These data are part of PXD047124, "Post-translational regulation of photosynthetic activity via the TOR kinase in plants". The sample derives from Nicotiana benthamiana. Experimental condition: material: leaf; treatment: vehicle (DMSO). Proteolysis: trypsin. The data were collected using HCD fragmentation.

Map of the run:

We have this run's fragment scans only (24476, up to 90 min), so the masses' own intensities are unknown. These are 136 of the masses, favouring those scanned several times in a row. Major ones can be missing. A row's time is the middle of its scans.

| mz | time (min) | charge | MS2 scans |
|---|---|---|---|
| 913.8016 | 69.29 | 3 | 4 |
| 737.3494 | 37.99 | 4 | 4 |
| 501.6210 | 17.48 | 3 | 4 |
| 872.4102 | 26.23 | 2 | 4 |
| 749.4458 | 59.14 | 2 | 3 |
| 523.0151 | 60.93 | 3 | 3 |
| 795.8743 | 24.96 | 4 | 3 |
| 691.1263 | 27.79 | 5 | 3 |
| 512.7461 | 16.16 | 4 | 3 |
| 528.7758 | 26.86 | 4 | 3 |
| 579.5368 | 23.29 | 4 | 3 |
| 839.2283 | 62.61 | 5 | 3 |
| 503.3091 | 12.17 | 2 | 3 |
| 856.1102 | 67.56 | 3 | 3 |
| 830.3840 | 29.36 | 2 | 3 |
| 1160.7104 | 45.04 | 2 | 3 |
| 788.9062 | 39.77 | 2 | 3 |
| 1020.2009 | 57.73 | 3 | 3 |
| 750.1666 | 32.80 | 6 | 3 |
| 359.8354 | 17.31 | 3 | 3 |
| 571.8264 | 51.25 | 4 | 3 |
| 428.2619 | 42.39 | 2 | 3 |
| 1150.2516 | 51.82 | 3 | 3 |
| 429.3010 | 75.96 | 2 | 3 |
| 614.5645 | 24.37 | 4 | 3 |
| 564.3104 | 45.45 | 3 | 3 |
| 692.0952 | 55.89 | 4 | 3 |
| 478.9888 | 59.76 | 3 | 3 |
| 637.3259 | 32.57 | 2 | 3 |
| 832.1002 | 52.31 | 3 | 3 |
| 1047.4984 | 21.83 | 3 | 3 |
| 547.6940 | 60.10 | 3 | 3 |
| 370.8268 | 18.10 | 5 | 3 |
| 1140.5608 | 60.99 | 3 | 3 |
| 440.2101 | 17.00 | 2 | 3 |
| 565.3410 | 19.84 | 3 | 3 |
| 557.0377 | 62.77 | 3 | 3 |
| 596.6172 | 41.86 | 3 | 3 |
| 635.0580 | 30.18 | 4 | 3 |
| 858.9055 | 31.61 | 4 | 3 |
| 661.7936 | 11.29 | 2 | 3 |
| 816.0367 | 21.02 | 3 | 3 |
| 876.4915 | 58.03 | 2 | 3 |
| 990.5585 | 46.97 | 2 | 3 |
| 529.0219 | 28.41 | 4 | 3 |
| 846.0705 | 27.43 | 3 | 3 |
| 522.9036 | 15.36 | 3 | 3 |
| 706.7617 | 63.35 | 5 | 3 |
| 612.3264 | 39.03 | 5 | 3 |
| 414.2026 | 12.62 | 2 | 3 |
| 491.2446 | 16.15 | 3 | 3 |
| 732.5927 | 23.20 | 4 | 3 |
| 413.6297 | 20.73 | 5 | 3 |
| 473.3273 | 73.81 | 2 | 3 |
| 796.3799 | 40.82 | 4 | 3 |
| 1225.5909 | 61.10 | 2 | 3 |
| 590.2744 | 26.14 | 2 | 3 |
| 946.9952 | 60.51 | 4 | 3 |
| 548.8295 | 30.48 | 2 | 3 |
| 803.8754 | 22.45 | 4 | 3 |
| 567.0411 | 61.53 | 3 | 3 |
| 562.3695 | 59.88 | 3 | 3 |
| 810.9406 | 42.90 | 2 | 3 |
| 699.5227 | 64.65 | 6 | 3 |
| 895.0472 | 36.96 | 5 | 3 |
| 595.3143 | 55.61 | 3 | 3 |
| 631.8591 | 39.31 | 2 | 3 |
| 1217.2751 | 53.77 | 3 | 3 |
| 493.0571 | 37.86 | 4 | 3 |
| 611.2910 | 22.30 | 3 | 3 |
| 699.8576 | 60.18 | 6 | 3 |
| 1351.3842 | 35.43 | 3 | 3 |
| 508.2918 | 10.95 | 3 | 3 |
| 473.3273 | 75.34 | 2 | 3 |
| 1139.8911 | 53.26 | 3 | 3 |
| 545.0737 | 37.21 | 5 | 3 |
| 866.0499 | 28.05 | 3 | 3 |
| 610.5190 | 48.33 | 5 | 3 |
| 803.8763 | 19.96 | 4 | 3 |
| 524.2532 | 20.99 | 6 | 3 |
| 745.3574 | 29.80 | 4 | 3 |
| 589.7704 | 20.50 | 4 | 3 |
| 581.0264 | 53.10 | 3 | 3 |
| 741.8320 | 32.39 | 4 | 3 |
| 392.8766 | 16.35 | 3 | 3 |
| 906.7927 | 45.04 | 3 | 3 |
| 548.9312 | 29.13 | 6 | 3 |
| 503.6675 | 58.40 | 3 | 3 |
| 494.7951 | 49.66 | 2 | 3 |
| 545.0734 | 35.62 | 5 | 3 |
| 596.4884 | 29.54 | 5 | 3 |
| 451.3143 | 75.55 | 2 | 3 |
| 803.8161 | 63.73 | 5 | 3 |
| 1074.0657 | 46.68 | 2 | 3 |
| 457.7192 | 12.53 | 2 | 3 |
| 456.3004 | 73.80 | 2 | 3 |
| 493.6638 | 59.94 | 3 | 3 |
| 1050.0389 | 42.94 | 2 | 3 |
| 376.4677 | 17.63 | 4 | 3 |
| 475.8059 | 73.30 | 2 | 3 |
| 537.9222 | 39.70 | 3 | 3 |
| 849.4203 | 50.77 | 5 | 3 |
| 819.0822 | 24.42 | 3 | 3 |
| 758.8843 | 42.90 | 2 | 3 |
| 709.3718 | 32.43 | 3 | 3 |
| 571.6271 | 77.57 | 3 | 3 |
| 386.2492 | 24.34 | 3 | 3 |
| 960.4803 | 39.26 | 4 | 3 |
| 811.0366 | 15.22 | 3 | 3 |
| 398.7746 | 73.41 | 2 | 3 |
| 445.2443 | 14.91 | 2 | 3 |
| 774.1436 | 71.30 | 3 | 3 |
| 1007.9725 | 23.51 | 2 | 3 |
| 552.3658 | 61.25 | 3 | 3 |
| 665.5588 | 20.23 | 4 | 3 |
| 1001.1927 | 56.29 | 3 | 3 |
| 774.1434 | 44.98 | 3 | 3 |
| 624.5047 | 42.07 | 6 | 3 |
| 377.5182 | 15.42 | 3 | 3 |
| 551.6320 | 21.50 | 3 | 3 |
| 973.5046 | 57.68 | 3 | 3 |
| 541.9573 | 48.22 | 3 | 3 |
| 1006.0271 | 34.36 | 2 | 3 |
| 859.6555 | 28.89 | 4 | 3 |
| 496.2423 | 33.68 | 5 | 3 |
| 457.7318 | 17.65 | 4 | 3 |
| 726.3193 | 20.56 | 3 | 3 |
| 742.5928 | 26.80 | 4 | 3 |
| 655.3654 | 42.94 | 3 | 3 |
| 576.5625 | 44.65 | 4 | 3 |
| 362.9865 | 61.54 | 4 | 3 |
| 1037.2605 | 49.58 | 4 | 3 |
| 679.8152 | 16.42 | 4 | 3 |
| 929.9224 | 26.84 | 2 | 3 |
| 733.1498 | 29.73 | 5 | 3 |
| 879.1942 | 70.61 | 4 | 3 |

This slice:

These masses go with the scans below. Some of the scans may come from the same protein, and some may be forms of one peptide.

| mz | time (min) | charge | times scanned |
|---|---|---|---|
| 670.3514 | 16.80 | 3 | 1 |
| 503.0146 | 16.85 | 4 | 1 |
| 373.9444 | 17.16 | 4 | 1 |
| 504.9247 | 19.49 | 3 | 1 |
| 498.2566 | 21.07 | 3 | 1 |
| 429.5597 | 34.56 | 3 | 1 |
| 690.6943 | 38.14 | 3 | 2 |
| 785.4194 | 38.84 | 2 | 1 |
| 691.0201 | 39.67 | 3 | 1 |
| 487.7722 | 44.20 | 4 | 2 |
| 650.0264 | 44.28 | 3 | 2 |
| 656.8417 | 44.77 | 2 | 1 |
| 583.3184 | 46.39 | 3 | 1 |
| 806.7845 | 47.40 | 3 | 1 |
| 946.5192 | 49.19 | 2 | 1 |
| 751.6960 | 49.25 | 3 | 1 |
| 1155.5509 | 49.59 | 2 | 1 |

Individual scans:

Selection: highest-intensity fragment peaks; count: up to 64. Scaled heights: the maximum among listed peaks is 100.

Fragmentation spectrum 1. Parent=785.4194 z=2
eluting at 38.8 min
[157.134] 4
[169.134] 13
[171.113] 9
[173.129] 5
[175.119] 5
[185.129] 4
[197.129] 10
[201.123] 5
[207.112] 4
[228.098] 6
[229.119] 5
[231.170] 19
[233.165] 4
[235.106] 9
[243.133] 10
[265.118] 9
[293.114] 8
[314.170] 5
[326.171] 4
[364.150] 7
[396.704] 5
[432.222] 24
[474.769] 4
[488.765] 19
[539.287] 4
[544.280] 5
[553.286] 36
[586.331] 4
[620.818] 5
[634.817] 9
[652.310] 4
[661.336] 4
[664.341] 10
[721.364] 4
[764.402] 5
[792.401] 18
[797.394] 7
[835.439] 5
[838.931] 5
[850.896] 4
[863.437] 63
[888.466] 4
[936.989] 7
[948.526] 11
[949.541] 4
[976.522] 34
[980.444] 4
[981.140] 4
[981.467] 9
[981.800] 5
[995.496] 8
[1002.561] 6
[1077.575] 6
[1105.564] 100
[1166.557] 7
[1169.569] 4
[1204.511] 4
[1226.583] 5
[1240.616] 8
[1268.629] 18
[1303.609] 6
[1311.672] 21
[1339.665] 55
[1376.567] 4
Assignments: [(231.170, "y2"), (664.341, "b6"), (721.364, "b7"), (792.401, "b8"), (396.704, "b8++"), (863.437, "b9"), (432.222, "b9++"), (976.522, "b10"), (488.765, "b10++"), (1105.564, "b11"), (553.286, "b11++"), (1268.629, "b12"), (634.817, "b12++"), (1339.665, "b13"), (544.280, "b11-H2O++"), (661.336, "b13-H2O++"), (764.402, "a8"), (835.439, "a9"), (948.526, "a10"), (1077.575, "a11"), (1311.672, "a13"), (157.134, "int. AI-CO"), (171.113, "int. AV"), (185.129, "int. AI"), (207.112, "int. YA-CO"), (235.106, "int. YA"), (243.133, "int. IE"), (265.118, "int. EY-CO"), (293.114, "int. EY"), (314.170, "int. AIE"), (364.150, "int. EYA")]
Ranked matches:
  TRYSGVGAAIEYAVL	99%
From: Carbonic anhydrase, chloroplastic (P27141, Nicotiana tabacum)

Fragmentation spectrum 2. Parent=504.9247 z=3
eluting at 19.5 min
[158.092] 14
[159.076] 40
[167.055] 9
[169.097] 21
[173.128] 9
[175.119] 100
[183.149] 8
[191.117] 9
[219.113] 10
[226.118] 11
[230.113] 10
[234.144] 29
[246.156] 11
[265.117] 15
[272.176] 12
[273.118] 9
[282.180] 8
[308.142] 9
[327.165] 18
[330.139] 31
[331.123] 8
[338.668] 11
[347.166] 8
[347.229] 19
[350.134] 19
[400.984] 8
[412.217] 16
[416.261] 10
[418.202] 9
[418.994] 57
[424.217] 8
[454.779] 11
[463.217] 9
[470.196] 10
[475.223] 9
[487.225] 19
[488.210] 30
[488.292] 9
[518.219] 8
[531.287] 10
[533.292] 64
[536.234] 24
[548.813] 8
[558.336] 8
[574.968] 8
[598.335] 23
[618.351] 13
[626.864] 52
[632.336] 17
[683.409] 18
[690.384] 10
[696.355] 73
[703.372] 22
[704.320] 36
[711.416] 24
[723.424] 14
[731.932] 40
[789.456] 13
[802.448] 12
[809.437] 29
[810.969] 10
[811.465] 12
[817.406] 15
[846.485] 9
Assignments: [(234.144, "y2"), (347.229, "y3"), (533.292, "y5"), (696.355, "y6"), (809.437, "y7"), (536.234, "b4"), (704.320, "b6"), (817.406, "b7"), (518.219, "b4-H2O"), (308.142, "b5-H2O++"), (265.117, "a2"), (282.180, "int. PAL"), (350.134, "int. YGE"), (412.217, "int. KN(deam)PA"), (463.217, "int. LYGE")]
Ranked matches:
  YEKN(deam)PALYGELSK	95%
From: Carbonic anhydrase, chloroplastic (P27141, Nicotiana tabacum)

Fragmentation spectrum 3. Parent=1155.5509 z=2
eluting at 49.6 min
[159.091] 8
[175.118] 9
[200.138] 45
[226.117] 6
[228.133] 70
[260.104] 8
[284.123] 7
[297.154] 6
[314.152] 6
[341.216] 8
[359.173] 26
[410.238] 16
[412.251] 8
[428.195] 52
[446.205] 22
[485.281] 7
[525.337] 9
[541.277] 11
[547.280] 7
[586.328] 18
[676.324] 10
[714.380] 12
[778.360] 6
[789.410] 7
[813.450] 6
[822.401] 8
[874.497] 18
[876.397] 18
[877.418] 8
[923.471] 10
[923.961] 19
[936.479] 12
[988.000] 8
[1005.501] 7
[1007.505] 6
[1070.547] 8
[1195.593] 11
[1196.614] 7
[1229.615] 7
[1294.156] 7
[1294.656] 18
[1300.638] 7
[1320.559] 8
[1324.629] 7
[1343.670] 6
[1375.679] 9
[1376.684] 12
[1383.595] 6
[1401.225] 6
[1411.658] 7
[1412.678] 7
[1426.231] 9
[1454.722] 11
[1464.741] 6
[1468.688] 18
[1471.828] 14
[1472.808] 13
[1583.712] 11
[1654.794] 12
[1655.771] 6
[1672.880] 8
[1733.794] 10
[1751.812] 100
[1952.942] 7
Assignments: [(547.280, "y4"), (676.324, "y5"), (789.410, "y6"), (936.479, "y7"), (1007.505, "y8"), (1195.593, "y10"), (1324.629, "y11"), (1411.658, "y12"), (1468.688, "y13"), (1583.712, "y14"), (1751.812, "y16"), (876.397, "y16++"), (228.133, "b2"), (359.173, "b3"), (446.205, "b4"), (1733.794, "y16-H2O"), (428.195, "b4-H2O"), (541.277, "b5-H2O"), (200.138, "a2"), (284.123, "int. PAD"), (159.091, "immonium W")]
Ranked matches:
  (cam)-GLMSLPADGSESTAFIEDWVK	75%
From: Carbonic anhydrase, chloroplastic (P27141, Nicotiana tabacum), if the peptide is right

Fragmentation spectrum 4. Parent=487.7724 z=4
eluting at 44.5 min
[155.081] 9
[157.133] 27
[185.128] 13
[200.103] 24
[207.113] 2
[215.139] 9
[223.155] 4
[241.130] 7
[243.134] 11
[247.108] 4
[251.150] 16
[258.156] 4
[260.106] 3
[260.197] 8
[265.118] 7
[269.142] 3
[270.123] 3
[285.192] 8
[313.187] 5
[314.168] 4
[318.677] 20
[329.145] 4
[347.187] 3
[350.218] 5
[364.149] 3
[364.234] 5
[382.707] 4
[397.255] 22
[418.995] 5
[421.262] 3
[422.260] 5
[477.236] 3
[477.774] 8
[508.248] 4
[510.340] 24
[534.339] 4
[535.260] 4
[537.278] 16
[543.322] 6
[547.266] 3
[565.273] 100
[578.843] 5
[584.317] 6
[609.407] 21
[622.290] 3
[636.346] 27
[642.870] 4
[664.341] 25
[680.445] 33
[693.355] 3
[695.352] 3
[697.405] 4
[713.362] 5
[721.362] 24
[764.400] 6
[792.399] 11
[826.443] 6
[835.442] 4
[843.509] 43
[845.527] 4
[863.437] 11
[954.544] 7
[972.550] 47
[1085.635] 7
Relative to scan 1, the neutral mass is about 378.24 Da heavier. The peaks in common include scan 1's b6, b7, b8 and b9. Shifted by that mass: that scan's y2 to 609.407 (y5 here).
Assignments: [(260.197, "y2"), (397.255, "y3"), (510.340, "y4"), (609.407, "y5"), (680.445, "y6"), (843.509, "y7"), (422.260, "y7++"), (972.550, "y8"), (1085.635, "y9"), (543.322, "y9++"), (578.843, "y10++"), (642.870, "y12++"), (258.156, "b2"), (508.248, "b4"), (565.273, "b5"), (664.341, "b6"), (721.362, "b7"), (792.399, "b8"), (863.437, "b9"), (954.544, "y8-H2O"), (477.774, "y8-H2O++"), (241.130, "b2-NH3"), (547.266, "b5-H2O"), (537.278, "a5"), (636.346, "a6"), (764.400, "a8"), (835.442, "a9"), (157.133, "int. AI-CO"), (185.128, "int. AI"), (200.103, "int. GAA"), (215.139, "int. IE-CO"), (223.155, "int. LH-CO"), (243.134, "int. IE"), (251.150, "int. LH"), (313.187, "int. GAAI"), (350.218, "int. VLH"), (364.149, "int. EYA"), (364.234, "int. LHL"), (477.236, "int. AIEY")]
Ranked matches:
  TRYSGVGAAIEYAVLHLK	99%
From: Carbonic anhydrase, chloroplastic (P27141, Nicotiana tabacum)

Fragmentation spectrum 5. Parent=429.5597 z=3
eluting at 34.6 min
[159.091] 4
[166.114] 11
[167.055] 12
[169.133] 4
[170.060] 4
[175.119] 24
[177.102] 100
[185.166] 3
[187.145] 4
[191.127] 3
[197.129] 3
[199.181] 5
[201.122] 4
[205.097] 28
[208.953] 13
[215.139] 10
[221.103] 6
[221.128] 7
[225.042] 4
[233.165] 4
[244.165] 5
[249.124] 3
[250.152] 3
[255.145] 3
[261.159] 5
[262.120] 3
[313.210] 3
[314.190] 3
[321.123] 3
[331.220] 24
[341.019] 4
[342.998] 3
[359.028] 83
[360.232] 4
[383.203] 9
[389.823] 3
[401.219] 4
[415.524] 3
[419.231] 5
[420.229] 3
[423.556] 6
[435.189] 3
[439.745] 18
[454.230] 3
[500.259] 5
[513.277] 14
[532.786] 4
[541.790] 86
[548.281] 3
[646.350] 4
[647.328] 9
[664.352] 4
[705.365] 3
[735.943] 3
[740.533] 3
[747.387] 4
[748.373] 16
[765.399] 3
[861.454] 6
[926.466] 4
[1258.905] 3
Assignments: [(175.119, "y1"), (331.220, "y2"), (166.114, "y2++"), (664.352, "y5"), (765.399, "y6"), (383.203, "y6++"), (439.745, "y7++"), (513.277, "y8++"), (541.790, "y9++"), (205.097, "b2"), (262.120, "b3"), (313.210, "y2-H2O"), (314.190, "y2-NH3"), (500.259, "y4-NH3"), (647.328, "y5-NH3"), (747.387, "y6-H2O"), (748.373, "y6-NH3"), (861.454, "y7-NH3"), (532.786, "y9-H2O++"), (177.102, "a2"), (423.556, "parent-H2O+++"), (187.145, "int. LT-CO"), (197.129, "int. LT-H2O"), (215.139, "int. LT"), (221.128, "int. TF-CO"), (233.165, "int. FL-CO"), (249.124, "int. TF"), (261.159, "int. FL"), (419.231, "int. GFLT"), (435.189, "int. TFAD")]
Ranked matches:
  GFGFLTFADRR	99%
From: Glycine-rich RNA-binding protein GRP1A-like isoform X1 (LOC104239661, A0A1U7Y1I7, Nicotiana sylvestris)

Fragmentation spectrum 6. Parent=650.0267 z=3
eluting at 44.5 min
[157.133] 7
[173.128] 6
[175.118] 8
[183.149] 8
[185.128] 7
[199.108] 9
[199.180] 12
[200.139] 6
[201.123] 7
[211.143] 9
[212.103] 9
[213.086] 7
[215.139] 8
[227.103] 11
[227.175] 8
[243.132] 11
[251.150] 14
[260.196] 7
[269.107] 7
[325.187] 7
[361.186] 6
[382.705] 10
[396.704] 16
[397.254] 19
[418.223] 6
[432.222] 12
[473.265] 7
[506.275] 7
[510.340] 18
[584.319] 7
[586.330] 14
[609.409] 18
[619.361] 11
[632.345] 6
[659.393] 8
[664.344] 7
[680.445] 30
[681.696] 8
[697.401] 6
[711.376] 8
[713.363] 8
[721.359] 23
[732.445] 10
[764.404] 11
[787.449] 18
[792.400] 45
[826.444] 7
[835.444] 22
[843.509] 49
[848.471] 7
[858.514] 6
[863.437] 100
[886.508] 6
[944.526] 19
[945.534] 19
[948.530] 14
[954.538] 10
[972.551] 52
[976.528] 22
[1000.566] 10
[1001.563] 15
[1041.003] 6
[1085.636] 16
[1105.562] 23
The same neutral mass as scan 4, in a different charge state and at about the same time. The peaks in common include scan 4's y2, y3, y4, y5, y6, y7, y8 and y9.
Assignments: [(260.196, "y2"), (397.254, "y3"), (510.340, "y4"), (609.409, "y5"), (680.445, "y6"), (843.509, "y7"), (972.551, "y8"), (1085.636, "y9"), (664.344, "b6"), (721.359, "b7"), (361.186, "b7++"), (792.400, "b8"), (396.704, "b8++"), (863.437, "b9"), (432.222, "b9++"), (976.528, "b10"), (1105.562, "b11"), (954.538, "y8-H2O"), (764.404, "a8"), (835.444, "a9"), (948.530, "a10"), (157.133, "int. AI-CO"), (185.128, "int. AI"), (215.139, "int. IE-CO"), (243.132, "int. IE"), (251.150, "int. LH")]
Ranked matches:
  TRYSGVGAAIEYAVLHLK	99%
From: Carbonic anhydrase, chloroplastic (P27141, Nicotiana tabacum)

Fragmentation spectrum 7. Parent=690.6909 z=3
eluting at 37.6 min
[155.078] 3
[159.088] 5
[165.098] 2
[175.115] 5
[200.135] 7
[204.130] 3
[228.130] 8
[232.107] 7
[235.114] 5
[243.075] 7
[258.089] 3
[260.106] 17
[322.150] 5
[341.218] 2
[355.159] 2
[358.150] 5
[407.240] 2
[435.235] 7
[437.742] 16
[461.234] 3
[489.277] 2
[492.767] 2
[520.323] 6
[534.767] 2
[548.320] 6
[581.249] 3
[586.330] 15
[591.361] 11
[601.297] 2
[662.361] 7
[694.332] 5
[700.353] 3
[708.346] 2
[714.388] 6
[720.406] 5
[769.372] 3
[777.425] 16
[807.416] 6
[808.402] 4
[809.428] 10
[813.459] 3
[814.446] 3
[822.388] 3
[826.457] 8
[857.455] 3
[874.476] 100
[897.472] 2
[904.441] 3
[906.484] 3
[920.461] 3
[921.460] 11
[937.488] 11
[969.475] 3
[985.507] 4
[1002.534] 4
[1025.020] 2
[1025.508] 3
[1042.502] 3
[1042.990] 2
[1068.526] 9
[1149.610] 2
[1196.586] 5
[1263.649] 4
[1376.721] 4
Assignments: [(520.323, "y4"), (591.361, "y5"), (720.406, "y6"), (777.425, "y7"), (874.476, "y8"), (437.742, "y8++"), (1002.534, "y9"), (1149.610, "y10"), (1263.649, "y11"), (1376.721, "y12"), (857.455, "y15++"), (260.106, "b2"), (581.249, "b5"), (694.332, "b6"), (807.416, "b7"), (921.460, "b8"), (461.234, "b8++"), (1068.526, "b9"), (534.767, "b9++"), (1196.586, "b10"), (985.507, "y9-NH3"), (492.767, "y9-H2O++"), (897.472, "y16-NH3++"), (904.441, "b8-NH3"), (258.089, "int. C(cam)P"), (322.150, "int. PSH"), (341.218, "int. ILN"), (355.159, "int. PGEA"), (435.235, "int. PSHI"), (548.320, "int. PSHIL"), (601.297, "int. PGEAFV"), (662.361, "int. PSHILN")]
Ranked matches:
  VC(cam)PSHILNFQPGEAFVVR	99%
From: a variant or close relative of Carbonic anhydrase, chloroplastic (P27141, Nicotiana tabacum)

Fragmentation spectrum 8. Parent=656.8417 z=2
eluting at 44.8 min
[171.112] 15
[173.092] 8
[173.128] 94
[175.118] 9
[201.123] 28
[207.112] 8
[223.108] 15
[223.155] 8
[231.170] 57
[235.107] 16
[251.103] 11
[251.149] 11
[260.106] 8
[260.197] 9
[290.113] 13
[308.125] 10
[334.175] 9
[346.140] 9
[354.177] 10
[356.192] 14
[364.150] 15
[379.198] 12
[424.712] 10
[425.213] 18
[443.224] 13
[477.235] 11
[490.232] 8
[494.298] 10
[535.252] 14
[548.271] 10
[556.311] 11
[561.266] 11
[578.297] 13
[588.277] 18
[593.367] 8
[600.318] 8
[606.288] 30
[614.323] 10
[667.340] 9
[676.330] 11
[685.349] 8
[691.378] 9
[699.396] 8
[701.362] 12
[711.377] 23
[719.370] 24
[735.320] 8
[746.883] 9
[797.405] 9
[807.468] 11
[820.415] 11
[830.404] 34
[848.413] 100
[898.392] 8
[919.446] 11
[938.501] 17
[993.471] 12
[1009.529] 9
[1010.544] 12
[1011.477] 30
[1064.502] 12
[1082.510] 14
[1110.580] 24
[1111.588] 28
Against scan 1, the neutral mass is about 257.16 Da lighter. Recurring here: that scan's y2. Moved by the same mass: scan 1's b8 to 535.252 (b6 here), b9 to 606.288 (b7 here), b10 to 719.370 (b8 here), b11 to 848.413 (b9 here), b12 to 1011.477 (b10 here).
Assignments: [(231.170, "y2"), (251.103, "b2"), (308.125, "b3"), (535.252, "b6"), (606.288, "b7"), (719.370, "b8"), (848.413, "b9"), (1011.477, "b10"), (1082.510, "b11"), (290.113, "b3-H2O"), (588.277, "b7-H2O"), (701.362, "b8-H2O"), (830.404, "b9-H2O"), (993.471, "b10-H2O"), (1064.502, "b11-H2O"), (223.108, "a2"), (578.297, "a7"), (691.378, "a8"), (820.415, "a9"), (334.175, "int. YAV"), (346.140, "int. EYA-H2O"), (364.150, "int. EYA"), (477.235, "int. AIEY")]
Ranked matches:
  YSGVGAAIEYAVL	99%
From: Carbonic anhydrase, chloroplastic (P27141, Nicotiana tabacum)

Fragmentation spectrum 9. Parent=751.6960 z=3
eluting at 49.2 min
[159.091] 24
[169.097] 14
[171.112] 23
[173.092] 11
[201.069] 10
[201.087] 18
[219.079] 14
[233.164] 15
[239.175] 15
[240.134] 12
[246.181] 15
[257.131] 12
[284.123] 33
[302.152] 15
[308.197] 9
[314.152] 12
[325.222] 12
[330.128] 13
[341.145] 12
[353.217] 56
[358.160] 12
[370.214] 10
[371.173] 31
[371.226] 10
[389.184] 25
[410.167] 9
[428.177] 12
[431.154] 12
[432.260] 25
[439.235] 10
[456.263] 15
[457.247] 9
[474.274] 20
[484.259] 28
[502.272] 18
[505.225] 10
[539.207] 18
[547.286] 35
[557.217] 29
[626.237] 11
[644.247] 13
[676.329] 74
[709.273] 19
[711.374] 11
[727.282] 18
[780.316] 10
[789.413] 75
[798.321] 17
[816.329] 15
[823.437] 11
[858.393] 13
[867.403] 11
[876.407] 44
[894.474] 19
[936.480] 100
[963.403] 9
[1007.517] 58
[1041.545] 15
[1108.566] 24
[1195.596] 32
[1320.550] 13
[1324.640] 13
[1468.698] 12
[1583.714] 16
Assignments: [(246.181, "y2"), (432.260, "y3"), (547.286, "y4"), (676.329, "y5"), (789.413, "y6"), (936.480, "y7"), (1007.517, "y8"), (1108.566, "y9"), (1195.596, "y10"), (1324.640, "y11"), (1468.698, "y13"), (1583.714, "y14"), (876.407, "y16++"), (171.112, "b2"), (302.152, "b3"), (389.184, "b4"), (502.272, "b5"), (867.403, "y16-H2O++"), (371.173, "b4-H2O"), (484.259, "b5-H2O"), (474.274, "a5"), (169.097, "int. PA"), (173.092, "int. TA"), (201.069, "int. MS-H2O"), (219.079, "int. MS"), (284.123, "int. PAD"), (341.145, "int. PADG"), (358.160, "int. IED"), (428.177, "int. PADGS"), (431.154, "int. EDW"), (505.225, "int. FIED"), (557.217, "int. PADGSE"), (159.091, "immonium W")]
Ranked matches:
  GLMSLPADGSESTAFIEDWVK	99%
From: Carbonic anhydrase, chloroplastic (P27141, Nicotiana tabacum)

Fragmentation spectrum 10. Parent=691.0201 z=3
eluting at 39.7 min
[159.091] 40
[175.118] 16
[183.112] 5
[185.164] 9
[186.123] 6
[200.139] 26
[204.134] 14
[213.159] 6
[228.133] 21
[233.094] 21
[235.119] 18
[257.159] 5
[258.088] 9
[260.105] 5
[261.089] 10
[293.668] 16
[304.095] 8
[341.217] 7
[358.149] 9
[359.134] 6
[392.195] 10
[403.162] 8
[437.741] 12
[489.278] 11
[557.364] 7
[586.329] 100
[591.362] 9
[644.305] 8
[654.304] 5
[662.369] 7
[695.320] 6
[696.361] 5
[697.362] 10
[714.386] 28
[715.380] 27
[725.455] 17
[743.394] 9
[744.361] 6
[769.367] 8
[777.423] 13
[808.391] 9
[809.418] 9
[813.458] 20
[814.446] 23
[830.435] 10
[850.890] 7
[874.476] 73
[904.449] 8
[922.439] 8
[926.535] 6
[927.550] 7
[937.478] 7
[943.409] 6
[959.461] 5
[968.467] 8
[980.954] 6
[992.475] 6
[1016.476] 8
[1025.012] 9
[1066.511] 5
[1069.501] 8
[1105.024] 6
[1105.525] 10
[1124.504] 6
Assignments: none made
Ranked matches: none found

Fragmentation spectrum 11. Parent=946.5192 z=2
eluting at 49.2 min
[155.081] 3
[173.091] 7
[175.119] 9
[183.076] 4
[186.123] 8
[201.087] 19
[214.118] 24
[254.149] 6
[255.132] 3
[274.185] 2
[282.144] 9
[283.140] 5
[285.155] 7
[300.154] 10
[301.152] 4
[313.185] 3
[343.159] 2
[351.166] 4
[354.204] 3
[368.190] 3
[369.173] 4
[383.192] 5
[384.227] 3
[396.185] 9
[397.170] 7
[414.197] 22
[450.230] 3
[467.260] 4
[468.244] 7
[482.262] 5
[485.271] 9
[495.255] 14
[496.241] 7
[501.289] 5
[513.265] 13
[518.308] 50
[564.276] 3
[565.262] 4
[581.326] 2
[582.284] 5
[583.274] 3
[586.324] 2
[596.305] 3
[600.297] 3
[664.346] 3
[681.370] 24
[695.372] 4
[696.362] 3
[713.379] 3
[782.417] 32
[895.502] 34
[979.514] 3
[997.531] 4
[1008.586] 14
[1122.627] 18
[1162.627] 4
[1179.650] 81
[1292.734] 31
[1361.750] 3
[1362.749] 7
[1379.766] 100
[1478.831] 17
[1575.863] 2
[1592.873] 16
Assignments: [(175.119, "y1"), (274.185, "y2"), (518.308, "y4"), (681.370, "y5"), (782.417, "y6"), (895.502, "y7"), (1008.586, "y8"), (1122.627, "y9"), (1179.650, "y10"), (1292.734, "y11"), (1379.766, "y12"), (1478.831, "y13"), (1592.873, "y14"), (201.087, "b2"), (300.154, "b3"), (414.197, "b4"), (513.265, "b5"), (600.297, "b6"), (713.379, "b7"), (997.531, "b10"), (664.346, "y5-NH3"), (1162.627, "y10-NH3"), (581.326, "y10-H2O++"), (1361.750, "y12-H2O"), (1362.749, "y12-NH3"), (1575.863, "y14-NH3"), (183.076, "b2-H2O"), (282.144, "b3-H2O"), (396.185, "b4-H2O"), (397.170, "b4-NH3"), (495.255, "b5-H2O"), (496.241, "b5-NH3"), (582.284, "b6-H2O"), (583.274, "b6-NH3"), (695.372, "b7-H2O"), (979.514, "b10-H2O"), (173.091, "a2"), (485.271, "a5"), (186.123, "int. VN-CO"), (214.118, "int. VN"), (283.140, "int. NVS-H2O"), (285.155, "int. AVN"), (301.152, "int. NVS"), (313.185, "int. VNV")]
Ranked matches:
  EAVNVSLGNLLTYPFVR	99%
From: Carbonic anhydrase, chloroplastic (P27141, Nicotiana tabacum)

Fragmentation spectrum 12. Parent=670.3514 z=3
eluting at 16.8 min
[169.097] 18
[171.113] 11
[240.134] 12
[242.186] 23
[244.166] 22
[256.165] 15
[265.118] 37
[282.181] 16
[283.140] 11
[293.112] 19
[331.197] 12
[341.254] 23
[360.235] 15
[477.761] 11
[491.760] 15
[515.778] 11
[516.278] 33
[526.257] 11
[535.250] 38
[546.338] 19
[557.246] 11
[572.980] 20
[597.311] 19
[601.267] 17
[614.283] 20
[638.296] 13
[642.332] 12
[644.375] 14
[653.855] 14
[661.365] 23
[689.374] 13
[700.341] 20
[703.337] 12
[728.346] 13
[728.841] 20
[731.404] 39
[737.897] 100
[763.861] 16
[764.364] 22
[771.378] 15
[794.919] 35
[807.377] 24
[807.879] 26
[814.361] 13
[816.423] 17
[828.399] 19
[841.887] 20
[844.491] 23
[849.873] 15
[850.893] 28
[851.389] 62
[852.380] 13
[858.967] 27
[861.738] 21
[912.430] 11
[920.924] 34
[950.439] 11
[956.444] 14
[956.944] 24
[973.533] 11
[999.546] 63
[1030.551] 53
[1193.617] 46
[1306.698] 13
Assignments: [(244.166, "y2"), (331.197, "y3"), (516.278, "y5"), (644.375, "y6"), (731.404, "y7"), (844.491, "y8"), (973.533, "y9"), (1030.551, "y10"), (515.778, "y10++"), (1193.617, "y11"), (597.311, "y11++"), (1306.698, "y12"), (653.855, "y12++"), (689.374, "y13++"), (737.897, "y14++"), (794.919, "y15++"), (858.967, "y16++"), (572.980, "y16+++"), (293.112, "b2"), (535.250, "b4"), (703.337, "b6"), (816.423, "b7"), (265.118, "a2"), (169.097, "int. PA"), (282.181, "int. PAL"), (283.140, "int. NPA")]
Ranked matches:
  YEKNPALYGELSKGQSPK	99%
From: Carbonic anhydrase, chloroplastic (P27141, Nicotiana tabacum)

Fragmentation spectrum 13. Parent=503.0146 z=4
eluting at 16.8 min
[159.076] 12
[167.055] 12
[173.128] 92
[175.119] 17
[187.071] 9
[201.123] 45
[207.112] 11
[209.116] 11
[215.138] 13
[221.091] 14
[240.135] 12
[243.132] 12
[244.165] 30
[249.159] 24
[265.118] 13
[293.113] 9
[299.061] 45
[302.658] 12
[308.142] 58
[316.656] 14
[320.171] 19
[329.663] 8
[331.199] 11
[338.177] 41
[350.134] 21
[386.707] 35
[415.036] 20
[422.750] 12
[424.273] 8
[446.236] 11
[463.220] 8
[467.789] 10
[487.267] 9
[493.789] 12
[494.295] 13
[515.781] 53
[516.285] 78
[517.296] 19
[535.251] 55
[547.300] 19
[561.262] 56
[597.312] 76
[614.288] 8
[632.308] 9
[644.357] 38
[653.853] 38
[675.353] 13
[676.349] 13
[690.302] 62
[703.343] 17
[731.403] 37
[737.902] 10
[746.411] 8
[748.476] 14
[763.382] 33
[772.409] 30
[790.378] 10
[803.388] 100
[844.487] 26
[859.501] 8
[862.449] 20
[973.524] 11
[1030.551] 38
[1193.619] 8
Same neutral mass as scan 12, in a different charge state and at about the same time. The peaks in common include that scan's y8, y9, y10, y10++, y11, y11++, y12++ and y14++.
Assignments: [(244.165, "y2"), (331.199, "y3"), (516.285, "y5"), (731.403, "y7"), (844.487, "y8"), (422.750, "y8++"), (973.524, "y9"), (487.267, "y9++"), (1030.551, "y10"), (515.781, "y10++"), (1193.619, "y11"), (597.312, "y11++"), (653.853, "y12++"), (737.902, "y14++"), (293.113, "b2"), (535.251, "b4"), (632.308, "b5"), (316.656, "b5++"), (703.343, "b6"), (614.288, "b5-H2O"), (308.142, "b5-NH3++"), (265.118, "a2"), (350.134, "int. YGE"), (463.220, "int. LYGE")]
Ranked matches:
  YEKNPALYGELSKGQSPK	99%
From: Carbonic anhydrase, chloroplastic (P27141, Nicotiana tabacum)
Likely co-fragmented peptide: SLLEDEAAR/2 at m/z 502.26, with y1 175.119, b2 201.123, y4 446.236, y5 561.262, y6 690.302, y7 803.388

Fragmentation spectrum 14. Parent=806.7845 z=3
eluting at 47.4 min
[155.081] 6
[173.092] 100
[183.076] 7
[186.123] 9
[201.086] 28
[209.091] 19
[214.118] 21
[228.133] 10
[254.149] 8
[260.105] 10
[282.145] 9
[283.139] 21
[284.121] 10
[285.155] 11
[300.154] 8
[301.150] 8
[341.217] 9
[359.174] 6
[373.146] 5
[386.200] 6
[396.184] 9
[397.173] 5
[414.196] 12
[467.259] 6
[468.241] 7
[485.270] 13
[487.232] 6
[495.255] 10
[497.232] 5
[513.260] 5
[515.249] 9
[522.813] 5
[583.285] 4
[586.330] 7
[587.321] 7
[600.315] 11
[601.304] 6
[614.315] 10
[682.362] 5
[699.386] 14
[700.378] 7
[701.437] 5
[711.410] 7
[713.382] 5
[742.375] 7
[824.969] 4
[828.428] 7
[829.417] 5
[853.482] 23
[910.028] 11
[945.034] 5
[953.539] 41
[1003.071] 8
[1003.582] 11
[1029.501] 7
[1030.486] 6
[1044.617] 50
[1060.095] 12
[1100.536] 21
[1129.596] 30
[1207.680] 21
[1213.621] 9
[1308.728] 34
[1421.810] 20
Compared with scan 11, this peptide measures about 526.31 Da heavier. Shared peaks include that scan's b2, b3, b4, b5 and b7. Moved by the same mass: scan 11's y4 to 1044.617 (y9 here), y5 to 1207.680 (y10 here), y6 to 1308.728 (y11 here), y7 to 1421.810 (y12 here).
Assignments: [(1044.617, "y9"), (522.813, "y9++"), (1207.680, "y10"), (1308.728, "y11"), (1421.810, "y12"), (711.410, "y12++"), (824.969, "y14++"), (853.482, "y15++"), (910.028, "y16++"), (953.539, "y17++"), (1003.071, "y18++"), (1060.095, "y19++"), (201.086, "b2"), (300.154, "b3"), (414.196, "b4"), (513.260, "b5"), (713.382, "b7"), (945.034, "y17-NH3++"), (183.076, "b2-H2O"), (282.145, "b3-H2O"), (396.184, "b4-H2O"), (397.173, "b4-NH3"), (495.255, "b5-H2O"), (173.092, "a2"), (386.200, "a4"), (485.270, "a5"), (186.123, "int. VN-CO"), (214.118, "int. VN"), (228.133, "int. NL"), (283.139, "int. NVS-H2O"), (285.155, "int. AVN"), (301.150, "int. NVS"), (341.217, "int. NLL"), (1003.582, "y18++ M+1")]
Ranked matches:
  EAVNVSLGNLLTYPFVREGLVK	99%
From: Carbonic anhydrase, chloroplastic (P27141, Nicotiana tabacum)

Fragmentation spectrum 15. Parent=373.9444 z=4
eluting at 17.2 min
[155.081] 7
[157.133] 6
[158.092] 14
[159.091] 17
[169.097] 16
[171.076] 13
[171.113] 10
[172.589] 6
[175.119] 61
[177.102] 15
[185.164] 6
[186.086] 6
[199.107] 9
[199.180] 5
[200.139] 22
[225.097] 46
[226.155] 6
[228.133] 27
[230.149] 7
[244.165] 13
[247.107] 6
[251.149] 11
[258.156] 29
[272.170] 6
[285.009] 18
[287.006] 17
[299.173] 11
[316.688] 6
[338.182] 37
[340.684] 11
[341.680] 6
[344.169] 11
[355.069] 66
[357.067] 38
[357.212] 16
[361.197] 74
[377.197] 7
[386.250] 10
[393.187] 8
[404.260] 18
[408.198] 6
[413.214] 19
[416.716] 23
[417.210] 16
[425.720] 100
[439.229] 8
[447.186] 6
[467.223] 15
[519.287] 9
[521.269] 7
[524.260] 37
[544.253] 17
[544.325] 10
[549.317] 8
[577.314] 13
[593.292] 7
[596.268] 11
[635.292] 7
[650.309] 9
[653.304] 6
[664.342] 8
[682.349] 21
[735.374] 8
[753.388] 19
Assignments: [(175.119, "y1"), (404.260, "y3"), (519.287, "y4"), (682.349, "y5"), (341.680, "y5++"), (753.388, "y6"), (377.197, "y6++"), (425.720, "y7++"), (228.133, "b2"), (299.173, "b3"), (413.214, "b4"), (544.253, "b5"), (158.092, "y1-NH3"), (258.156, "y2-H2O"), (386.250, "y3-H2O"), (664.342, "y5-H2O"), (735.374, "y6-H2O"), (416.716, "y7-H2O++"), (417.210, "y7-NH3++"), (200.139, "a2"), (447.186, "int. PAYD")]
Ranked matches:
  NIANMVPAYDKTR	99%
From: Carbonic anhydrase, chloroplastic (P27141, Nicotiana tabacum)

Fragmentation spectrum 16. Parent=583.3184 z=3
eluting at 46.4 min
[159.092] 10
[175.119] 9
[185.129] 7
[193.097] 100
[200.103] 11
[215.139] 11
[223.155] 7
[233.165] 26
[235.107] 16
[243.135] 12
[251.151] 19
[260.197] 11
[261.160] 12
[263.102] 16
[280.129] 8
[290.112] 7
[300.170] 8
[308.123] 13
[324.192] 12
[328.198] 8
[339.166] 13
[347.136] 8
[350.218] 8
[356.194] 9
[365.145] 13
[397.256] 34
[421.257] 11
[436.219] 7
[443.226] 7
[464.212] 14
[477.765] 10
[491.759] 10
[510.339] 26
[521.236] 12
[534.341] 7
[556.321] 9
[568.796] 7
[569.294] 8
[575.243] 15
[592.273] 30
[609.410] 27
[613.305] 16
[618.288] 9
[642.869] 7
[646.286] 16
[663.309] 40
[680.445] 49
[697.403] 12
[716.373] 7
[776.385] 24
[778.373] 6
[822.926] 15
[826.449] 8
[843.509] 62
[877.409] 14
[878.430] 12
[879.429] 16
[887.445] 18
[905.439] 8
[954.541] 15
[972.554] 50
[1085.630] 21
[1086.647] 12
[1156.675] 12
Against scan 6, the neutral mass is about 200.12 Da lighter. The peaks in common include that scan's y2, y3, y4, y5, y6, y7, y8 and y9. Shifted by that mass: scan 6's b6 to 464.212 (b4 here), b7 to 521.236 (b5 here), b8 to 592.273 (b6 here), b9 to 663.309 (b7 here), b11 to 905.439 (b9 here).
Assignments: [(260.197, "y2"), (397.256, "y3"), (510.339, "y4"), (609.410, "y5"), (680.445, "y6"), (843.509, "y7"), (972.554, "y8"), (1085.630, "y9"), (1156.675, "y10"), (642.869, "y12++"), (308.123, "b2"), (365.145, "b3"), (464.212, "b4"), (521.236, "b5"), (592.273, "b6"), (663.309, "b7"), (776.385, "b8"), (905.439, "b9"), (954.541, "y8-H2O"), (290.112, "b2-H2O"), (347.136, "b3-H2O"), (193.097, "a1"), (280.129, "a2"), (436.219, "a4"), (185.129, "int. AI"), (200.103, "int. GAA"), (215.139, "int. IE-CO"), (223.155, "int. LH-CO"), (235.107, "int. YA"), (243.135, "int. IE"), (251.151, "int. LH"), (350.218, "int. VLH"), (421.257, "int. AVLH")]
Ranked matches:
  (cam)-YSGVGAAIEYAVLHLK	75%
From: Carbonic anhydrase, chloroplastic (P27141, Nicotiana tabacum), if the peptide is right

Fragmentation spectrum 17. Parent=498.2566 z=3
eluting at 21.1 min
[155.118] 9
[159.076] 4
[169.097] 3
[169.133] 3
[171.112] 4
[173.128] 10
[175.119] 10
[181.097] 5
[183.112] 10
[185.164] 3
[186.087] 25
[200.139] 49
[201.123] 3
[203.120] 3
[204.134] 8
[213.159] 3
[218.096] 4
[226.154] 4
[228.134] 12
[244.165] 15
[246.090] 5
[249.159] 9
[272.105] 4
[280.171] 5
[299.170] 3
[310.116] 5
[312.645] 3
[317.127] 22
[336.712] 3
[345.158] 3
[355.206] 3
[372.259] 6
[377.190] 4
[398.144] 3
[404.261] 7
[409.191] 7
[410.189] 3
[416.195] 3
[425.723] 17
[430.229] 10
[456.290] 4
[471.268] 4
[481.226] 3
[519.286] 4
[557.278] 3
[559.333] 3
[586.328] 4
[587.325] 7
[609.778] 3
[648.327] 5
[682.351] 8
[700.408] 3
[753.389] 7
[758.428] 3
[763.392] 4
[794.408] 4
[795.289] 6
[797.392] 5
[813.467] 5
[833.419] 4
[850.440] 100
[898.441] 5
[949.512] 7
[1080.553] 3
Same neutral mass as scan 15, in a different charge state, but 4 min later. Recurring here: that scan's b2, b3, y1, y3, y4, y5, y6 and y7++.
Assignments: [(175.119, "y1"), (404.261, "y3"), (519.286, "y4"), (682.351, "y5"), (753.389, "y6"), (850.440, "y7"), (425.723, "y7++"), (949.512, "y8"), (1080.553, "y9"), (228.134, "b2"), (299.170, "b3"), (833.419, "y7-NH3"), (200.139, "a2"), (169.097, "int. PA"), (186.087, "int. AN"), (218.096, "int. NM-CO"), (246.090, "int. NM"), (317.127, "int. ANM"), (345.158, "int. NMV"), (416.195, "int. ANMV")]
Ranked matches:
  NIANMVPAYDKTR	99%
From: Carbonic anhydrase, chloroplastic (P27141, Nicotiana tabacum)

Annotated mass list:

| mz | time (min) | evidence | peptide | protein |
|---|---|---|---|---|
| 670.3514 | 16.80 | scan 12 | YEKNPALYGELSKGQSPK | Carbonic anhydrase, chloroplastic (P27141) |
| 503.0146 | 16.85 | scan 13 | YEKNPALYGELSKGQSPK | Carbonic anhydrase, chloroplastic (P27141) |
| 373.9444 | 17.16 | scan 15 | NIANMVPAYDKTR | Carbonic anhydrase, chloroplastic (P27141) |
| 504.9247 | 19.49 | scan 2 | YEKN(deam)PALYGELSK | Carbonic anhydrase, chloroplastic (P27141) |
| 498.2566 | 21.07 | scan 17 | NIANMVPAYDKTR | Carbonic anhydrase, chloroplastic (P27141) |
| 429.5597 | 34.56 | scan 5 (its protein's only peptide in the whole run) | GFGFLTFADRR | Glycine-rich RNA-binding protein GRP1A-like isoform X1 (A0A1U7Y1I7) (rests on one peptide) |
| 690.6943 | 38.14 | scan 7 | VC(cam)PSHILNFQPGEAFVVR | a variant or close relative of Carbonic anhydrase, chloroplastic (P27141) |
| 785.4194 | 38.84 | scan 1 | TRYSGVGAAIEYAVL | Carbonic anhydrase, chloroplastic (P27141) |
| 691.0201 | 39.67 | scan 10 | unassigned | - |
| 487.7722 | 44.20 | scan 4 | TRYSGVGAAIEYAVLHLK | Carbonic anhydrase, chloroplastic (P27141) |
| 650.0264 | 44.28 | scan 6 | TRYSGVGAAIEYAVLHLK | Carbonic anhydrase, chloroplastic (P27141) |
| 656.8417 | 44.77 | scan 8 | YSGVGAAIEYAVL | Carbonic anhydrase, chloroplastic (P27141) |
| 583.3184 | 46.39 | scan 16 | (cam)-YSGVGAAIEYAVLHLK (uncertain) | Carbonic anhydrase, chloroplastic (P27141), if the peptide is right |
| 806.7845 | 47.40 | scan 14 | EAVNVSLGNLLTYPFVREGLVK | Carbonic anhydrase, chloroplastic (P27141) |
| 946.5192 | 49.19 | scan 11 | EAVNVSLGNLLTYPFVR | Carbonic anhydrase, chloroplastic (P27141) |
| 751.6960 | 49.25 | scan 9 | GLMSLPADGSESTAFIEDWVK | Carbonic anhydrase, chloroplastic (P27141) |
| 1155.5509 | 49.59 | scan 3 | (cam)-GLMSLPADGSESTAFIEDWVK (uncertain) | Carbonic anhydrase, chloroplastic (P27141), if the peptide is right |

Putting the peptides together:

- Scans 1, 2, 4, 6, 7, 8, 9, 11, 12, 13, 14, 15 and 17: 10 peptides of Carbonic anhydrase, chloroplastic (P27141, Nicotiana tabacum) or of its close relatives. Scans 3 and 16 may belong here too.